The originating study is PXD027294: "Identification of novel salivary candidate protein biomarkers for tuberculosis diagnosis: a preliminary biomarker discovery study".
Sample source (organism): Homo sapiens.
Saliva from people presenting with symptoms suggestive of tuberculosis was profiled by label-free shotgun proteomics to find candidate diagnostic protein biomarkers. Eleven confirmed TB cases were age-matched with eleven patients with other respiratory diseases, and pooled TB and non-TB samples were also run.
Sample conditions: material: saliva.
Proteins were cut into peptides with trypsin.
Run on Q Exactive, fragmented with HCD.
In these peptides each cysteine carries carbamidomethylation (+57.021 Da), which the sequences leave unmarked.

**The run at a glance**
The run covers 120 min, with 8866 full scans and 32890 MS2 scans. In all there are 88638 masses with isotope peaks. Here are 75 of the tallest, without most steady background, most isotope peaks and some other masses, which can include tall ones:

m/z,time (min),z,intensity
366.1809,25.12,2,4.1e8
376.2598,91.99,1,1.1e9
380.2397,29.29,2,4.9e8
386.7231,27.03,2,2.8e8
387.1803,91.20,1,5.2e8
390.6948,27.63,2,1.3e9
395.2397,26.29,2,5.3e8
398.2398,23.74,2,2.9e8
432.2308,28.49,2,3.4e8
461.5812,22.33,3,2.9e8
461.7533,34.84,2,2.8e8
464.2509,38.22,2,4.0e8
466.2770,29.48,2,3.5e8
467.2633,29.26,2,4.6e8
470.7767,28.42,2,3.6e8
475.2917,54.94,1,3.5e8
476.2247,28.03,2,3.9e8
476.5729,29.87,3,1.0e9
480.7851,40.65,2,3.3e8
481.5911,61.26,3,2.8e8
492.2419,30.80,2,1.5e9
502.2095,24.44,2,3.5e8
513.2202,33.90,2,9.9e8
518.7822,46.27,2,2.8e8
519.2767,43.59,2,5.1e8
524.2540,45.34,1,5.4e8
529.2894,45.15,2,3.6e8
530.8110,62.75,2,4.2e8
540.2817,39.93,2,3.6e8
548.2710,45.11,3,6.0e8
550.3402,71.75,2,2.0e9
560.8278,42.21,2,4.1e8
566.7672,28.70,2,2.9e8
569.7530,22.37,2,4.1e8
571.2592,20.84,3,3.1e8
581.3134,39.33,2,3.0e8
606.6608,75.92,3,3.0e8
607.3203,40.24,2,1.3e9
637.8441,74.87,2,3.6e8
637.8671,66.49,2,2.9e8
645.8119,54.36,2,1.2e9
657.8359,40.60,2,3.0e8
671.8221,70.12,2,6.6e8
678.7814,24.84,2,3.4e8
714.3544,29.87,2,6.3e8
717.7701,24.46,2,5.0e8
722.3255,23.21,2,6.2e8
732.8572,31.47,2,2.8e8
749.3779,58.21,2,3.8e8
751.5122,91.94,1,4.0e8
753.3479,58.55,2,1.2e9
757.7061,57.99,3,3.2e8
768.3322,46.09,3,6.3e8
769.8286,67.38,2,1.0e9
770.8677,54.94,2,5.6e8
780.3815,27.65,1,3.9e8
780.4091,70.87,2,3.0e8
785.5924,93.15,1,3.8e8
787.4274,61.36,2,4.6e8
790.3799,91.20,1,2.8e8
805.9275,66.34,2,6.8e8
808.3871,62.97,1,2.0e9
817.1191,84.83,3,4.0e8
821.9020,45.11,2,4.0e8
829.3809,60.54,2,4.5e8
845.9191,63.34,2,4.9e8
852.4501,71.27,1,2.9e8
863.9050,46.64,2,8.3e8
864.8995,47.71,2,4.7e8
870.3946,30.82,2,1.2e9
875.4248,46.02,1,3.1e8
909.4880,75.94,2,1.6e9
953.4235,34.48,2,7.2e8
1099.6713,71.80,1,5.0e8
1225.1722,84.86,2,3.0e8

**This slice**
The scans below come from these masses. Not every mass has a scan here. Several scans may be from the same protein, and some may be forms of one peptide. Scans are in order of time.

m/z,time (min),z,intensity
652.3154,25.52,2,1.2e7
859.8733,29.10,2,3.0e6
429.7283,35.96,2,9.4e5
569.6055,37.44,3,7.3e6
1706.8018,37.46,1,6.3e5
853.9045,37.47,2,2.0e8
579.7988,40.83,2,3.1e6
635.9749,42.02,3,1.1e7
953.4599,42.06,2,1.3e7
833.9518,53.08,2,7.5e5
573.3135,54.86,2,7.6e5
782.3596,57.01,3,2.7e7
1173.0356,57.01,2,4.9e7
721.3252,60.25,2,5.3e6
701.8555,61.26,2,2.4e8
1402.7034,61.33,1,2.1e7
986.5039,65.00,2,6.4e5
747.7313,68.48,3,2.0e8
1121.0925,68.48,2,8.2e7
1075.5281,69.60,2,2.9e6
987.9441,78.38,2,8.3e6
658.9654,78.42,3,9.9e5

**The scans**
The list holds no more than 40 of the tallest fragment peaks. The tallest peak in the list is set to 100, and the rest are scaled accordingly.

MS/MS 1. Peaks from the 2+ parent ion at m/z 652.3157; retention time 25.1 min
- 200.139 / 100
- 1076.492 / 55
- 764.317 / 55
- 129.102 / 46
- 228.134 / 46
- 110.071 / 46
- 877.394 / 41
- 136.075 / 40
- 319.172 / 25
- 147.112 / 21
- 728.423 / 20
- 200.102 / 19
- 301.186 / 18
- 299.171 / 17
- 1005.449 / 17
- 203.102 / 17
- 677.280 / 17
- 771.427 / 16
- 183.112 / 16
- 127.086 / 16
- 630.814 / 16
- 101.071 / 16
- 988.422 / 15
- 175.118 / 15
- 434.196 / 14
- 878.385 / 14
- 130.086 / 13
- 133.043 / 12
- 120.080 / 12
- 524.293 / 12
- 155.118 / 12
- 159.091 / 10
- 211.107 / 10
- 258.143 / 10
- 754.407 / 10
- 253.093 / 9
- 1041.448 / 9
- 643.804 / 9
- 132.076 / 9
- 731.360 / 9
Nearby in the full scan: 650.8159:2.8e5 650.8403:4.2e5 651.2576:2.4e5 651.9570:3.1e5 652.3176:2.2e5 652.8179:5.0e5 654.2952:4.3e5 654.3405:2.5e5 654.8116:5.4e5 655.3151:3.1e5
Fragment assignments: 175.118 y1 | 319.172 y3 | 434.196 y4 | 677.280 y6 | 764.317 y7 | 877.394 y8 | 1005.449 y9 | 1076.492 y10 | 228.134 b2 | 299.171 b3 | 988.422 y9-NH3 | 211.107 b2-NH3 | 200.139 a2 | 643.804 prec-NH3++ | 200.102 AQ internal | 101.071 imm Q
What it could be:
1. NIAQLSQDDSGR 0.99
Protein: Polymeric immunoglobulin receptor (PIGR, P01833)

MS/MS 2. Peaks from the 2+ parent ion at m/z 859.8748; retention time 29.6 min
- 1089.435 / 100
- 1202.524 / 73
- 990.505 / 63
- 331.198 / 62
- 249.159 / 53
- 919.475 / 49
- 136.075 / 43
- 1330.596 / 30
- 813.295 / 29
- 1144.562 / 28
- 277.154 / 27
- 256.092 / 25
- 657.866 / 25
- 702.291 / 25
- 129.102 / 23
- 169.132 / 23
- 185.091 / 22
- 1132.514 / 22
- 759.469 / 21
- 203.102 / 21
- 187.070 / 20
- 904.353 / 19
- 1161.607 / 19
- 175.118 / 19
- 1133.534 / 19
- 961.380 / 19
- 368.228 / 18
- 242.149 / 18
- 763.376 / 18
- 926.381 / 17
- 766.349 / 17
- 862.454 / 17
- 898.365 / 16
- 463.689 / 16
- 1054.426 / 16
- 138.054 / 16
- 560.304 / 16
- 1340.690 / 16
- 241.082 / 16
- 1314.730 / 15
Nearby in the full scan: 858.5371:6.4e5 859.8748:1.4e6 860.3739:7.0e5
Fragment assignments: 203.102 y2 | 277.154 b2 | 702.291 b6 | 904.353 b8 | 961.380 b9 | 1089.435 b10 | 1202.524 b11 | 1330.596 b12 | 185.091 y2-H2O | 249.159 a2 | 136.075 imm Y
What it could be:
1. YLCGAHSDGQLQEGSP 0.99
Protein: Polymeric immunoglobulin receptor (PIGR, P01833)

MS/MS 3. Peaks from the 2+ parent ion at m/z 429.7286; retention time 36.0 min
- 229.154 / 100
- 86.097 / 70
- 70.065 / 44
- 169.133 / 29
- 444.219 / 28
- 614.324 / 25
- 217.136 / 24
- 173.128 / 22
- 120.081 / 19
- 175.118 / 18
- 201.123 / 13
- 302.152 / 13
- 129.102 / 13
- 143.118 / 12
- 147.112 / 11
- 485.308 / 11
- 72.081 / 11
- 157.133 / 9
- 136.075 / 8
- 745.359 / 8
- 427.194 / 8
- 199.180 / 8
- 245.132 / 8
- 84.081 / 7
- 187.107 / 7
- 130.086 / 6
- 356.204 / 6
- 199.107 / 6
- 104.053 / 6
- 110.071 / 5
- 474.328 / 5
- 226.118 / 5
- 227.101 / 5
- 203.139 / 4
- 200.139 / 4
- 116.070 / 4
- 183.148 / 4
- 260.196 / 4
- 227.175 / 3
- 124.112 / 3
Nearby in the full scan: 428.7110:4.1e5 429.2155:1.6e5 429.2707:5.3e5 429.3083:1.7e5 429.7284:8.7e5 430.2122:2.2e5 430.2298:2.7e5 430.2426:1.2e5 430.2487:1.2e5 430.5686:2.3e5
Fragment assignments: 175.118 y1 | 444.219 y4 | 614.324 y6 | 745.359 y7 | 245.132 b2 | 302.152 b3 | 427.194 y4-NH3 | 217.136 a2 | 70.065 imm P | 86.097 imm L/I | 104.053 imm M
What it could be:
1. LMGIPGDR 0.98
Protein: UV excision repair protein RAD23 homolog B (RAD23B, P54727)

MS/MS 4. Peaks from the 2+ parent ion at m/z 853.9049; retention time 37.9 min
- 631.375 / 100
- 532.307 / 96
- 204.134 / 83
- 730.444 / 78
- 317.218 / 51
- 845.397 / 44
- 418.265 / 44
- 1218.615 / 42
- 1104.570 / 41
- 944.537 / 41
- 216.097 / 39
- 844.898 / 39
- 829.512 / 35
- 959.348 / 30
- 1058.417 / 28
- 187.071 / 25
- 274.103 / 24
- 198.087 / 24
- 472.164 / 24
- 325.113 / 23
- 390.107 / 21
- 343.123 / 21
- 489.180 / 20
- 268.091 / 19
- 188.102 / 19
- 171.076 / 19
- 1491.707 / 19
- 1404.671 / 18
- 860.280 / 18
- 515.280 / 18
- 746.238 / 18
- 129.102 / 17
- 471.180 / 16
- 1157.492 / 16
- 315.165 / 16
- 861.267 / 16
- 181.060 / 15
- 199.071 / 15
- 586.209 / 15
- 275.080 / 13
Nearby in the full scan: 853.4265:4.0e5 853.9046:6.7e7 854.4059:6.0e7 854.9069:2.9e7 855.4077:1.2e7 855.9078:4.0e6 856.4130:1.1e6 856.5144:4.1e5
Fragment assignments: 204.134 y2 | 317.218 y3 | 418.265 y4 | 532.307 y5 | 631.375 y6 | 730.444 y7 | 829.512 y8 | 944.537 y9 | 1104.570 y10 | 1218.615 y11 | 1404.671 y13 | 1491.707 y14 | 216.097 b2 | 129.102 y1-H2O | 515.280 y5-NH3 | 198.087 b2-H2O | 199.071 b2-NH3 | 343.123 b4-NH3 | 471.180 b5-H2O | 472.164 b5-NH3 | 586.209 b6-NH3 | 746.238 b7-NH3 | 860.280 b8-H2O | 861.267 b8-NH3 | 959.348 b9-H2O | 1058.417 b10-H2O | 1157.492 b11-H2O | 188.102 a2 | 844.898 prec-H2O++ | 187.071 GE internal | 274.103 SGE internal | 275.080 NC internal | 315.165 VNT internal | 390.107 NCD internal | 845.397 prec-H2O++ M+1
What it could be:
1. QSSGENCDVVVNTLGK 0.99
Protein: Polymeric immunoglobulin receptor (PIGR, P01833)

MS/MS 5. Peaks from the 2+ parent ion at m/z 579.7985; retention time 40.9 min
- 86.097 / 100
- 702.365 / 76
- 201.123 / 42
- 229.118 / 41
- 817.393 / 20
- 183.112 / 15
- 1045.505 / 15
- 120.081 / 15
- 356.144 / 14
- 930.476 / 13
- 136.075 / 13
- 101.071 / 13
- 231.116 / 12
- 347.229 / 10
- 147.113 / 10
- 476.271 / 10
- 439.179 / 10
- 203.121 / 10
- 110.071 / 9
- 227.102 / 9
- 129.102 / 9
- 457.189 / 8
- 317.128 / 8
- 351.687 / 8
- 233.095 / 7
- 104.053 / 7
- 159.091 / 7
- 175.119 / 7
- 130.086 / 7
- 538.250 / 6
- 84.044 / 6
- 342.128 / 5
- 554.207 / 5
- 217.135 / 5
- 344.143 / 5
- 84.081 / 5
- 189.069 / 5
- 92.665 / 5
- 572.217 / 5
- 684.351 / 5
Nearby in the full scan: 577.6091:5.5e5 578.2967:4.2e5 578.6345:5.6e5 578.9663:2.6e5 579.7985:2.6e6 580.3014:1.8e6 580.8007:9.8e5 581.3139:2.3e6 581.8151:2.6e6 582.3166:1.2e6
Fragment assignments: 147.113 y1 | 347.229 y3 | 476.271 y4 | 702.365 y6 | 351.687 y6++ | 817.393 y7 | 930.476 y8 | 1045.505 y9 | 229.118 b2 | 129.102 y1-H2O | 130.086 y1-NH3 | 684.351 y6-H2O | 201.123 a2 | 227.102 PE internal | 342.128 DPE internal | 344.143 DID internal | 356.144 PEE internal | 84.044 imm E-H2O | 84.081 imm K-NH3 | 86.097 imm L/I
What it could be:
1. IDIDPEETVK 0.99
Protein: UV excision repair protein RAD23 homolog B (RAD23B, P54727)

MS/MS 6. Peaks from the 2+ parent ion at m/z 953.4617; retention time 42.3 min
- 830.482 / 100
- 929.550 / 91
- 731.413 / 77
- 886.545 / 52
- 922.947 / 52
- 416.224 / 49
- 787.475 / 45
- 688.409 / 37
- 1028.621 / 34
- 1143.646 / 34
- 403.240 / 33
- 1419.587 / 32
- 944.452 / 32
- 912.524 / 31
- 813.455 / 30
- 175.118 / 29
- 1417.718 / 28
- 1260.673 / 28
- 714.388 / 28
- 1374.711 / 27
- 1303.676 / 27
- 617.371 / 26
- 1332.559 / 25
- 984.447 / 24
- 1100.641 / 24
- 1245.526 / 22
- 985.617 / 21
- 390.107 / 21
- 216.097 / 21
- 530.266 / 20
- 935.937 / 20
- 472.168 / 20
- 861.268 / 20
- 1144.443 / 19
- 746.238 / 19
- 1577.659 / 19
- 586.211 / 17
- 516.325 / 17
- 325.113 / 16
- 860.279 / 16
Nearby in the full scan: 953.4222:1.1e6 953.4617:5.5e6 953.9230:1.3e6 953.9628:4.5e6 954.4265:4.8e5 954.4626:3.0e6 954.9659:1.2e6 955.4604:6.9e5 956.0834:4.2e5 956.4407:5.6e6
Against scan 4, the neutral mass is about 199.11 Da heavier. The peaks in common include scan 4's b2. Moved by the same mass: scan 4's y2 to 403.240 (y3 here), y3 to 516.325 (y4 here), y4 to 617.371 (y5 here), y5 to 731.413 (y6 here), y6 to 830.482 (y7 here).
Fragment assignments: 175.118 y1 | 403.240 y3 | 516.325 y4 | 617.371 y5 | 731.413 y6 | 830.482 y7 | 929.550 y8 | 1028.621 y9 | 1143.646 y10 | 1303.676 y11 | 1417.718 y12 | 216.097 b2 | 714.388 y6-NH3 | 813.455 y7-NH3 | 912.524 y8-NH3 | 472.168 b5-NH3 | 586.211 b6-NH3 | 746.238 b7-NH3 | 860.279 b8-H2O | 861.268 b8-NH3 | 944.452 prec-H2O++ | 390.107 NCD internal
What it could be:
1. QSSGENCDVVVNTLGK(carb)R 0.90
Protein: Polymeric immunoglobulin receptor (PIGR, P01833)

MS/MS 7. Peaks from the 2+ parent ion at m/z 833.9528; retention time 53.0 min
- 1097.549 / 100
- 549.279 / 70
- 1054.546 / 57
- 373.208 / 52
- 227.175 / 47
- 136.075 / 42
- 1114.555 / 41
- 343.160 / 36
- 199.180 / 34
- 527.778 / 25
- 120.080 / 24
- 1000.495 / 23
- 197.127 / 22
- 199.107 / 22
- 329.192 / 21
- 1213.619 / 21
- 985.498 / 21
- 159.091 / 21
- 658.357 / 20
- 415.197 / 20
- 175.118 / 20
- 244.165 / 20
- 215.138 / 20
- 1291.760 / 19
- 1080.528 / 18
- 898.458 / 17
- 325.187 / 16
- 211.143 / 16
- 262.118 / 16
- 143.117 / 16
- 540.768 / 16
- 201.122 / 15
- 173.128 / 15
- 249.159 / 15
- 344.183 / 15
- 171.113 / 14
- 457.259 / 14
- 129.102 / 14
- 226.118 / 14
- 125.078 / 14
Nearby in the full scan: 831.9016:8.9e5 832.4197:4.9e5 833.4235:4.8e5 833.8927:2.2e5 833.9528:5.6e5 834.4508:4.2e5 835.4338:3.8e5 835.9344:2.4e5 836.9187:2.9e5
Fragment assignments: 175.118 y1 | 658.357 y5 | 1000.495 y8 | 1097.549 y9 | 549.279 y9++ | 227.175 b2 | 1080.528 y9-NH3 | 540.768 y9-NH3++ | 199.180 a2 | 344.183 LTE internal
What it could be:
1. ILLTEPPMNPTK(carb)NR 0.40
Protein: Actin-related protein 2 (ACTR2, P61160), if the peptide is right

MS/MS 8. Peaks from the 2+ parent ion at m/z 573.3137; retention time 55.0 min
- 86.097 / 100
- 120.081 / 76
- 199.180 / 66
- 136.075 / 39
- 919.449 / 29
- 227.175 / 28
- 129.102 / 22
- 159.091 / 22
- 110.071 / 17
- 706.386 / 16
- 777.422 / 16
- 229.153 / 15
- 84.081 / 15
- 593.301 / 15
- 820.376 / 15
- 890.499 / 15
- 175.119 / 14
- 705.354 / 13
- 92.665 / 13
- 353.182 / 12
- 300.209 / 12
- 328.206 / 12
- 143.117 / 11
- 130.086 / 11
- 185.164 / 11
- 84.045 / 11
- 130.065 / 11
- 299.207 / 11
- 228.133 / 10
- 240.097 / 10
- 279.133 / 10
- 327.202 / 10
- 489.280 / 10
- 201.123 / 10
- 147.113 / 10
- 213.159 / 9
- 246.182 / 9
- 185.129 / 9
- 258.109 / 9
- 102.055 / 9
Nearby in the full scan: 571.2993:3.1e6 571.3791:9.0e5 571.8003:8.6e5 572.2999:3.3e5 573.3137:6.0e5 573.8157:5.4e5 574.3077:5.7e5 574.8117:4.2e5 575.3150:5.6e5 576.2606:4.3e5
Fragment assignments: 147.113 y1 | 246.182 y2 | 489.280 y4 | 705.354 y6 | 353.182 y6++ | 820.376 y7 | 919.449 y8 | 227.175 b2 | 129.102 y1-H2O | 130.086 y1-NH3 | 229.153 y2-NH3 | 199.180 a2 | 185.164 LV-CO internal | 213.159 LV internal | 84.045 imm E-H2O | 84.081 imm K-NH3 | 86.097 imm L/I | 102.055 imm E | 159.091 imm W
What it could be:
1. LLVDSEGWVK 0.99
Protein: Polymeric immunoglobulin receptor (PIGR, P01833)

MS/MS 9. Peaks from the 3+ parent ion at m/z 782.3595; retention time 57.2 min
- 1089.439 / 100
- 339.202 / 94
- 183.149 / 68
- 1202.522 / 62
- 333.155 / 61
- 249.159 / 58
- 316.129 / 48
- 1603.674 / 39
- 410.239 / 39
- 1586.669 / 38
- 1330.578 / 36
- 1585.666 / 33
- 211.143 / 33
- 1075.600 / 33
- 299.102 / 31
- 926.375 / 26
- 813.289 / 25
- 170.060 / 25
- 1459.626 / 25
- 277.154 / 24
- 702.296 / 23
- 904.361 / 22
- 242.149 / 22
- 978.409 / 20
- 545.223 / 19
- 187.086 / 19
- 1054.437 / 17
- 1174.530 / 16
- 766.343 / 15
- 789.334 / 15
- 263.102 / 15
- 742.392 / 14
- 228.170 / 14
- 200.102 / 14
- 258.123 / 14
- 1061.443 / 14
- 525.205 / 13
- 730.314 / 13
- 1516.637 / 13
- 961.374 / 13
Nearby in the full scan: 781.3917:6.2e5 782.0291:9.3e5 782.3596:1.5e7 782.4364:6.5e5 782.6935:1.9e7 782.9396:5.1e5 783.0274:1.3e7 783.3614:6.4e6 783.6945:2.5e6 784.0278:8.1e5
Compared with scan 2, the neutral mass is about 626.32 Da heavier. Shared peaks include scan 2's b2, b6, b8, b9, b10, b11 and b12.
Fragment assignments: 333.155 y2 | 742.392 y6 | 277.154 b2 | 702.296 b6 | 789.334 b7 | 904.361 b8 | 961.374 b9 | 1089.439 b10 | 545.223 b10++ | 1202.522 b11 | 1330.578 b12 | 1459.626 b13 | 730.314 b13++ | 1516.637 b14 | 1603.674 b15 | 316.129 y2-NH3 | 1585.666 b15-H2O | 1586.669 b15-NH3 | 249.159 a2 | 1061.443 a10 | 1174.530 a11 | 183.149 PI-CO internal | 200.102 QA internal | 211.143 PI internal | 242.149 QL internal | 258.123 AW internal | 339.202 PIQ internal | 410.239 PIQA internal
What it could be:
1. YLCGAHSDGQLQEGSPIQAWQ 0.99
Protein: Polymeric immunoglobulin receptor (PIGR, P01833)

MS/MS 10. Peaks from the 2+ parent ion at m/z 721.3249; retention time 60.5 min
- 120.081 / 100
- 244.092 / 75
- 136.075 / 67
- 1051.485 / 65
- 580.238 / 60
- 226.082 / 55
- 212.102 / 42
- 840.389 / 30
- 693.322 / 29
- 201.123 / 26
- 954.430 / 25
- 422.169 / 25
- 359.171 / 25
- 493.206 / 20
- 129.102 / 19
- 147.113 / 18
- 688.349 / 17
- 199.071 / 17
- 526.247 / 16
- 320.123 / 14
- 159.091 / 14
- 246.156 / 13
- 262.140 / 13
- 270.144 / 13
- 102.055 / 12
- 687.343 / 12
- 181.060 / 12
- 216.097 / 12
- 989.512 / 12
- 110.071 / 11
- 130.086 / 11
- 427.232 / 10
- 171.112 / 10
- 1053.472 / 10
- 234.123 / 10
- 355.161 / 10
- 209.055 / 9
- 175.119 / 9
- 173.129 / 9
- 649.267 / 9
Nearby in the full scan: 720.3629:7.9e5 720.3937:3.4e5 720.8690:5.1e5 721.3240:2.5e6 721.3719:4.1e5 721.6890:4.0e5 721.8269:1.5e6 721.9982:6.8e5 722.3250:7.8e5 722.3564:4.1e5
Fragment assignments: 147.113 y1 | 262.140 y2 | 422.169 y3 | 493.206 y4 | 580.238 y5 | 693.322 y6 | 840.389 y7 | 954.430 y8 | 1051.485 y9 | 526.247 y9++ | 244.092 b2 | 129.102 y1-H2O | 130.086 y1-NH3 | 226.082 b2-H2O | 102.055 a1 | 216.097 a2 | 173.129 LS-CO internal | 201.123 LS internal | 212.102 PN internal | 359.171 NFP internal | 120.081 imm F
What it could be:
1. ENFPNFLSACDK 0.99
Protein: Protein S100-A7A (S100A7A, Q86SG5) (or a close relative)

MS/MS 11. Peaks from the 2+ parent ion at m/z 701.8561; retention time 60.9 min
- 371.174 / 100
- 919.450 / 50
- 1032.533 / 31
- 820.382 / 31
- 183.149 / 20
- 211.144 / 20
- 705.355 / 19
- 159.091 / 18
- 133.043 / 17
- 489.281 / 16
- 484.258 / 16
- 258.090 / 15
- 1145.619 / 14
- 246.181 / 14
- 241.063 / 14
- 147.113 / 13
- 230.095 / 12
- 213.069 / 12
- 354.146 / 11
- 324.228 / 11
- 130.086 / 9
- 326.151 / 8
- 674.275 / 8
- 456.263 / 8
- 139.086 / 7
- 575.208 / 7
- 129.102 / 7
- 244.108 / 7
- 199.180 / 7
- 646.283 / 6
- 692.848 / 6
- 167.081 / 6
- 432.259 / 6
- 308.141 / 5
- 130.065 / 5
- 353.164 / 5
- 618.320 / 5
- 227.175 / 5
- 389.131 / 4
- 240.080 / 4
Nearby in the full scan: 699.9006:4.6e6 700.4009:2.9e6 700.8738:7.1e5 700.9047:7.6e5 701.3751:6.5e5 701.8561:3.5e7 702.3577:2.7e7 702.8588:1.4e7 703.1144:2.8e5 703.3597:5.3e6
Compared with scan 8, the neutral mass is about 257.08 Da heavier. Recurring here: that scan's y1, y2, y4, y6, y7 and y8. Moved by the same mass: that scan's b2 to 484.258 (b4 here).
Fragment assignments: 147.113 y1 | 246.181 y2 | 432.259 y3 | 489.281 y4 | 618.320 y5 | 705.355 y6 | 820.382 y7 | 919.450 y8 | 1032.533 y9 | 1145.619 y10 | 258.090 b2 | 371.174 b3 | 484.258 b4 | 129.102 y1-H2O | 130.086 y1-NH3 | 240.080 b2-H2O | 353.164 b3-H2O | 133.043 a1 | 230.095 a2 | 456.263 a4 | 692.848 prec-H2O++ | 183.149 PL-CO internal | 199.180 LL-CO internal | 211.144 PL internal | 227.175 LL internal | 244.108 GW internal | 324.228 PLL internal | 389.131 DSEG internal | 159.091 imm W
What it could be:
1. CPLLVDSEGWVK 0.99
Protein: Polymeric immunoglobulin receptor (PIGR, P01833)

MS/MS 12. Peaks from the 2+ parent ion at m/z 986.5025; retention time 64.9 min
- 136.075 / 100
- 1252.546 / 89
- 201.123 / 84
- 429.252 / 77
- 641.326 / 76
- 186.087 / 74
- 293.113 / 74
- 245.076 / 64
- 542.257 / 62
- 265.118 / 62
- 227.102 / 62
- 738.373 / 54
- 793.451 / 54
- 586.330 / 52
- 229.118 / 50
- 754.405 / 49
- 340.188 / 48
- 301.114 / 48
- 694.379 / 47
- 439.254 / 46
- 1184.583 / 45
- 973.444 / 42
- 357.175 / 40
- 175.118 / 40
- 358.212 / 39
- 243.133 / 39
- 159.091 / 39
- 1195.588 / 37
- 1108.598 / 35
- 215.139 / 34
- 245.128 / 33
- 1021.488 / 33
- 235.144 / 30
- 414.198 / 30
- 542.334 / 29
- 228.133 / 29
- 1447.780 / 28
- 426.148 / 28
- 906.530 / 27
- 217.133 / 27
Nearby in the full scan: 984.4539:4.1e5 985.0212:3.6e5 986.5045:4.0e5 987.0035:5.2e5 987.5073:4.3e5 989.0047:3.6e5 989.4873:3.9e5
Fragment assignments: 426.148 y3 | 186.087 b2 | 301.114 b3 | 414.198 b4 | 542.257 b5 | 641.326 b6 | 754.405 b7 | 1108.598 b10 | 1447.780 b13 | 245.076 y2-H2O | 340.188 PEL internal | 357.175 DLQ internal | 439.254 PELV internal | 136.075 imm Y
What it could be:
1. NADLQVLKPEPELVYED 0.99
Protein: Polymeric immunoglobulin receptor (PIGR, P01833)

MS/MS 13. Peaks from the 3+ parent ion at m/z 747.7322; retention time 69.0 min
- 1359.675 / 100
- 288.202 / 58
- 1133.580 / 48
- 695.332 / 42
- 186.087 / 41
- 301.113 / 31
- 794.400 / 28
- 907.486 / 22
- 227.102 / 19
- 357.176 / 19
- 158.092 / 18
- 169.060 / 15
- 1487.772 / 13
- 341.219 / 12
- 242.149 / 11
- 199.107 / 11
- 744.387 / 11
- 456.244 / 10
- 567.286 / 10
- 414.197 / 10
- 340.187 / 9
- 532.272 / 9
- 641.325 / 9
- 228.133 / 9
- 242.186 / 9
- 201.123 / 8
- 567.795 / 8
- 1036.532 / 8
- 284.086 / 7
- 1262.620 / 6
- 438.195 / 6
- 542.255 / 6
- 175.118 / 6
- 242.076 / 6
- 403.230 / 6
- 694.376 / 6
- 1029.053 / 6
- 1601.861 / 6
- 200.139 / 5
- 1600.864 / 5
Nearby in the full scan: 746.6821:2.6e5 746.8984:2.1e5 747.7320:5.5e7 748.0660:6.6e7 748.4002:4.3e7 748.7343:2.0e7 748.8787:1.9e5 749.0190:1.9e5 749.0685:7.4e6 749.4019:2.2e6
Relative to scan 12, this peptide measures about 269.18 Da heavier. The peaks in common include scan 12's b2, b3, b4, b5 and b6. Moved by the same mass: scan 12's y3 to 695.332 (y5 here).
Fragment assignments: 175.118 y1 | 288.202 y2 | 403.230 y3 | 532.272 y4 | 695.332 y5 | 794.400 y6 | 907.486 y7 | 1036.532 y8 | 1133.580 y9 | 1262.620 y10 | 1359.675 y11 | 1487.772 y12 | 744.387 y12++ | 1600.864 y13 | 186.087 b2 | 301.113 b3 | 414.197 b4 | 542.255 b5 | 641.325 b6 | 169.060 b2-NH3 | 284.086 b3-NH3 | 158.092 a2 | 199.107 PE-CO internal | 200.139 QV-CO internal | 227.102 PE internal | 228.133 QV internal | 242.149 LQ internal | 242.186 LK internal | 340.187 PEL internal | 341.219 LQV internal | 357.176 DLQ internal | 456.244 DLQV internal | 1601.861 y13 M+1
What it could be:
1. NADLQVLKPEPELVYEDLR 0.99
Protein: Polymeric immunoglobulin receptor (PIGR, P01833)

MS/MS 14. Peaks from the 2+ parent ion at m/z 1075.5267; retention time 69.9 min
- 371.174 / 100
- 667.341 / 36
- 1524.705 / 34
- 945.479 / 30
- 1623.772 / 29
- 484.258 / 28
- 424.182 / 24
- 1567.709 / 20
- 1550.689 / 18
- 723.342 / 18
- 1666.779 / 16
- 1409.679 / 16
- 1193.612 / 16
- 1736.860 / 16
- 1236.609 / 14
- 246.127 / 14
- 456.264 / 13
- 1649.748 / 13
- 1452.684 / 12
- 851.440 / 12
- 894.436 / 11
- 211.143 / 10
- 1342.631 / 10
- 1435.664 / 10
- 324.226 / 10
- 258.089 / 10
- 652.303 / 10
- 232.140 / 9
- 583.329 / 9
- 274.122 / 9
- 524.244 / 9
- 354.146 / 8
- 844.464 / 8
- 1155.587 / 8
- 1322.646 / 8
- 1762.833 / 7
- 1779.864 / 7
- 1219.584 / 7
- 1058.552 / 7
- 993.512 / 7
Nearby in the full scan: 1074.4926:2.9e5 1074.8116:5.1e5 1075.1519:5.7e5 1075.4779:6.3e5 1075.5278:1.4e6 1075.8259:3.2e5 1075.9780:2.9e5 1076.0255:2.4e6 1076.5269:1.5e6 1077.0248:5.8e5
Against scan 11, the neutral mass is about 747.34 Da heavier. Recurring here: that scan's b2, b3 and b4. Shifted by that mass: that scan's y1 to 894.436 (y7 here), y2 to 993.512 (y8 here), y4 to 1236.609 (y10 here), y6 to 1452.684 (y12 here), y7 to 1567.709 (y13 here).
Fragment assignments: 232.140 y2 | 524.244 y4 | 652.303 y5 | 723.342 y6 | 894.436 y7 | 993.512 y8 | 1236.609 y10 | 1452.684 y12 | 1567.709 y13 | 1666.779 y14 | 1779.864 y15 | 258.089 b2 | 371.174 b3 | 484.258 b4 | 583.329 b5 | 1219.584 y10-NH3 | 1435.664 y12-NH3 | 1550.689 y13-NH3 | 1649.748 y14-NH3 | 1762.833 y15-NH3 | 1409.679 b12-H2O | 456.264 a4 | 211.143 PL internal | 324.226 PLL internal
What it could be:
1. CPLLVDSEGWVK(carb)AQYEGR 0.90
Protein: Polymeric immunoglobulin receptor (PIGR, P01833)

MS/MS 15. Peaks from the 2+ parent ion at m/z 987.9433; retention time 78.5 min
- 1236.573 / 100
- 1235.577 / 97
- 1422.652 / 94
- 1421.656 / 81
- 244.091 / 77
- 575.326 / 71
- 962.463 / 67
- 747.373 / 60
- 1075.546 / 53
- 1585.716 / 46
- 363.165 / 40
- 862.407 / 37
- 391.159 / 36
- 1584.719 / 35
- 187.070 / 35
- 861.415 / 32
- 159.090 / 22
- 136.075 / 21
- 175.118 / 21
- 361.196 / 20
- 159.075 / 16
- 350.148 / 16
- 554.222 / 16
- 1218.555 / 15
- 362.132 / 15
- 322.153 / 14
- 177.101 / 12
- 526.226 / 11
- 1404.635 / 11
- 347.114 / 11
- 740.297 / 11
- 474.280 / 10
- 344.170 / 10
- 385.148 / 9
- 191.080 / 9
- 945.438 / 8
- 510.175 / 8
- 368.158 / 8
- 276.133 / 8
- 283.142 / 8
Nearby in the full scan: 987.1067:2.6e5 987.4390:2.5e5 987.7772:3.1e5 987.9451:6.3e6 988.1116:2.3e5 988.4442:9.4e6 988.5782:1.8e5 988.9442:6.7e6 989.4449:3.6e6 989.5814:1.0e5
Fragment assignments: 175.118 y1 | 361.196 y2 | 474.280 y3 | 575.326 y4 | 747.373 y6 | 861.415 y7 | 962.463 y8 | 1075.546 y9 | 1235.577 y10 | 1421.656 y11 | 1584.719 y12 | 187.070 b2 | 244.091 b3 | 391.159 b4 | 554.222 b5 | 740.297 b6 | 344.170 y2-NH3 | 945.438 y8-NH3 | 1218.555 y10-NH3 | 1404.635 y11-NH3 | 159.075 a2 | 363.165 a4 | 526.226 a5 | 276.133 AGF internal | 322.153 YW-CO internal | 347.114 WC internal | 350.148 YW internal | 368.158 GFY internal | 510.175 YWC internal | 136.075 imm Y | 159.090 imm W | 1236.573 y10 M+1 | 1422.652 y11 M+1 | 1585.716 y12 M+1
What it could be:
1. DAGFYWCLTNGDTLWR 0.99
Protein: Polymeric immunoglobulin receptor (PIGR, P01833)

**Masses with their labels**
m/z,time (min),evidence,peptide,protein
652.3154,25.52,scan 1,NIAQLSQDDSGR,PIGR
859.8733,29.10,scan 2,YLCGAHSDGQLQEGSP,PIGR
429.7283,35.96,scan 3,LMGIPGDR,RAD23B
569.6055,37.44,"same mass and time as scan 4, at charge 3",QSSGENCDVVVNTLGK,PIGR
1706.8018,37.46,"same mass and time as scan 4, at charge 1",QSSGENCDVVVNTLGK,PIGR
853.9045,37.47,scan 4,QSSGENCDVVVNTLGK,PIGR
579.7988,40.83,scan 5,IDIDPEETVK,RAD23B
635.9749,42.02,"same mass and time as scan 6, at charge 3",QSSGENCDVVVNTLGK(carb)R,PIGR
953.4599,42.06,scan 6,QSSGENCDVVVNTLGK(carb)R,PIGR
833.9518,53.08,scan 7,ILLTEPPMNPTK(carb)NR (only a guess),"ACTR2, if the peptide is right"
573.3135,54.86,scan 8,LLVDSEGWVK,PIGR
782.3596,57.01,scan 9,YLCGAHSDGQLQEGSPIQAWQ,PIGR
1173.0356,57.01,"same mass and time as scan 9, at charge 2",YLCGAHSDGQLQEGSPIQAWQ,PIGR
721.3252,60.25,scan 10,ENFPNFLSACDK,S100A7A (or a close relative)
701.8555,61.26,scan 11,CPLLVDSEGWVK,PIGR
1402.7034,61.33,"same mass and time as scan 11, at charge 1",CPLLVDSEGWVK,PIGR
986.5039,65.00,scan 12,NADLQVLKPEPELVYED,PIGR
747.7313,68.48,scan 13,NADLQVLKPEPELVYEDLR,PIGR
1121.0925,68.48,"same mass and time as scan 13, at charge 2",NADLQVLKPEPELVYEDLR,PIGR
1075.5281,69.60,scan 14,CPLLVDSEGWVK(carb)AQYEGR,PIGR
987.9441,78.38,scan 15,DAGFYWCLTNGDTLWR,PIGR
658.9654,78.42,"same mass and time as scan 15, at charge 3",DAGFYWCLTNGDTLWR,PIGR

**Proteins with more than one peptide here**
- Scans 1, 2, 4, 6, 8, 9, 11, 12, 13, 14 and 15: 11 peptides of Polymeric immunoglobulin receptor (PIGR, P01833). These scans cover residues 96-107, 232-250, 273-289, 323-343, 395-412 and 435-450 of its 764 residues.
- Scans 3 and 5: 2 peptides of UV excision repair protein RAD23 homolog B (RAD23B, P54727). These scans cover residues 15-24 and 226-233 of its 409 residues.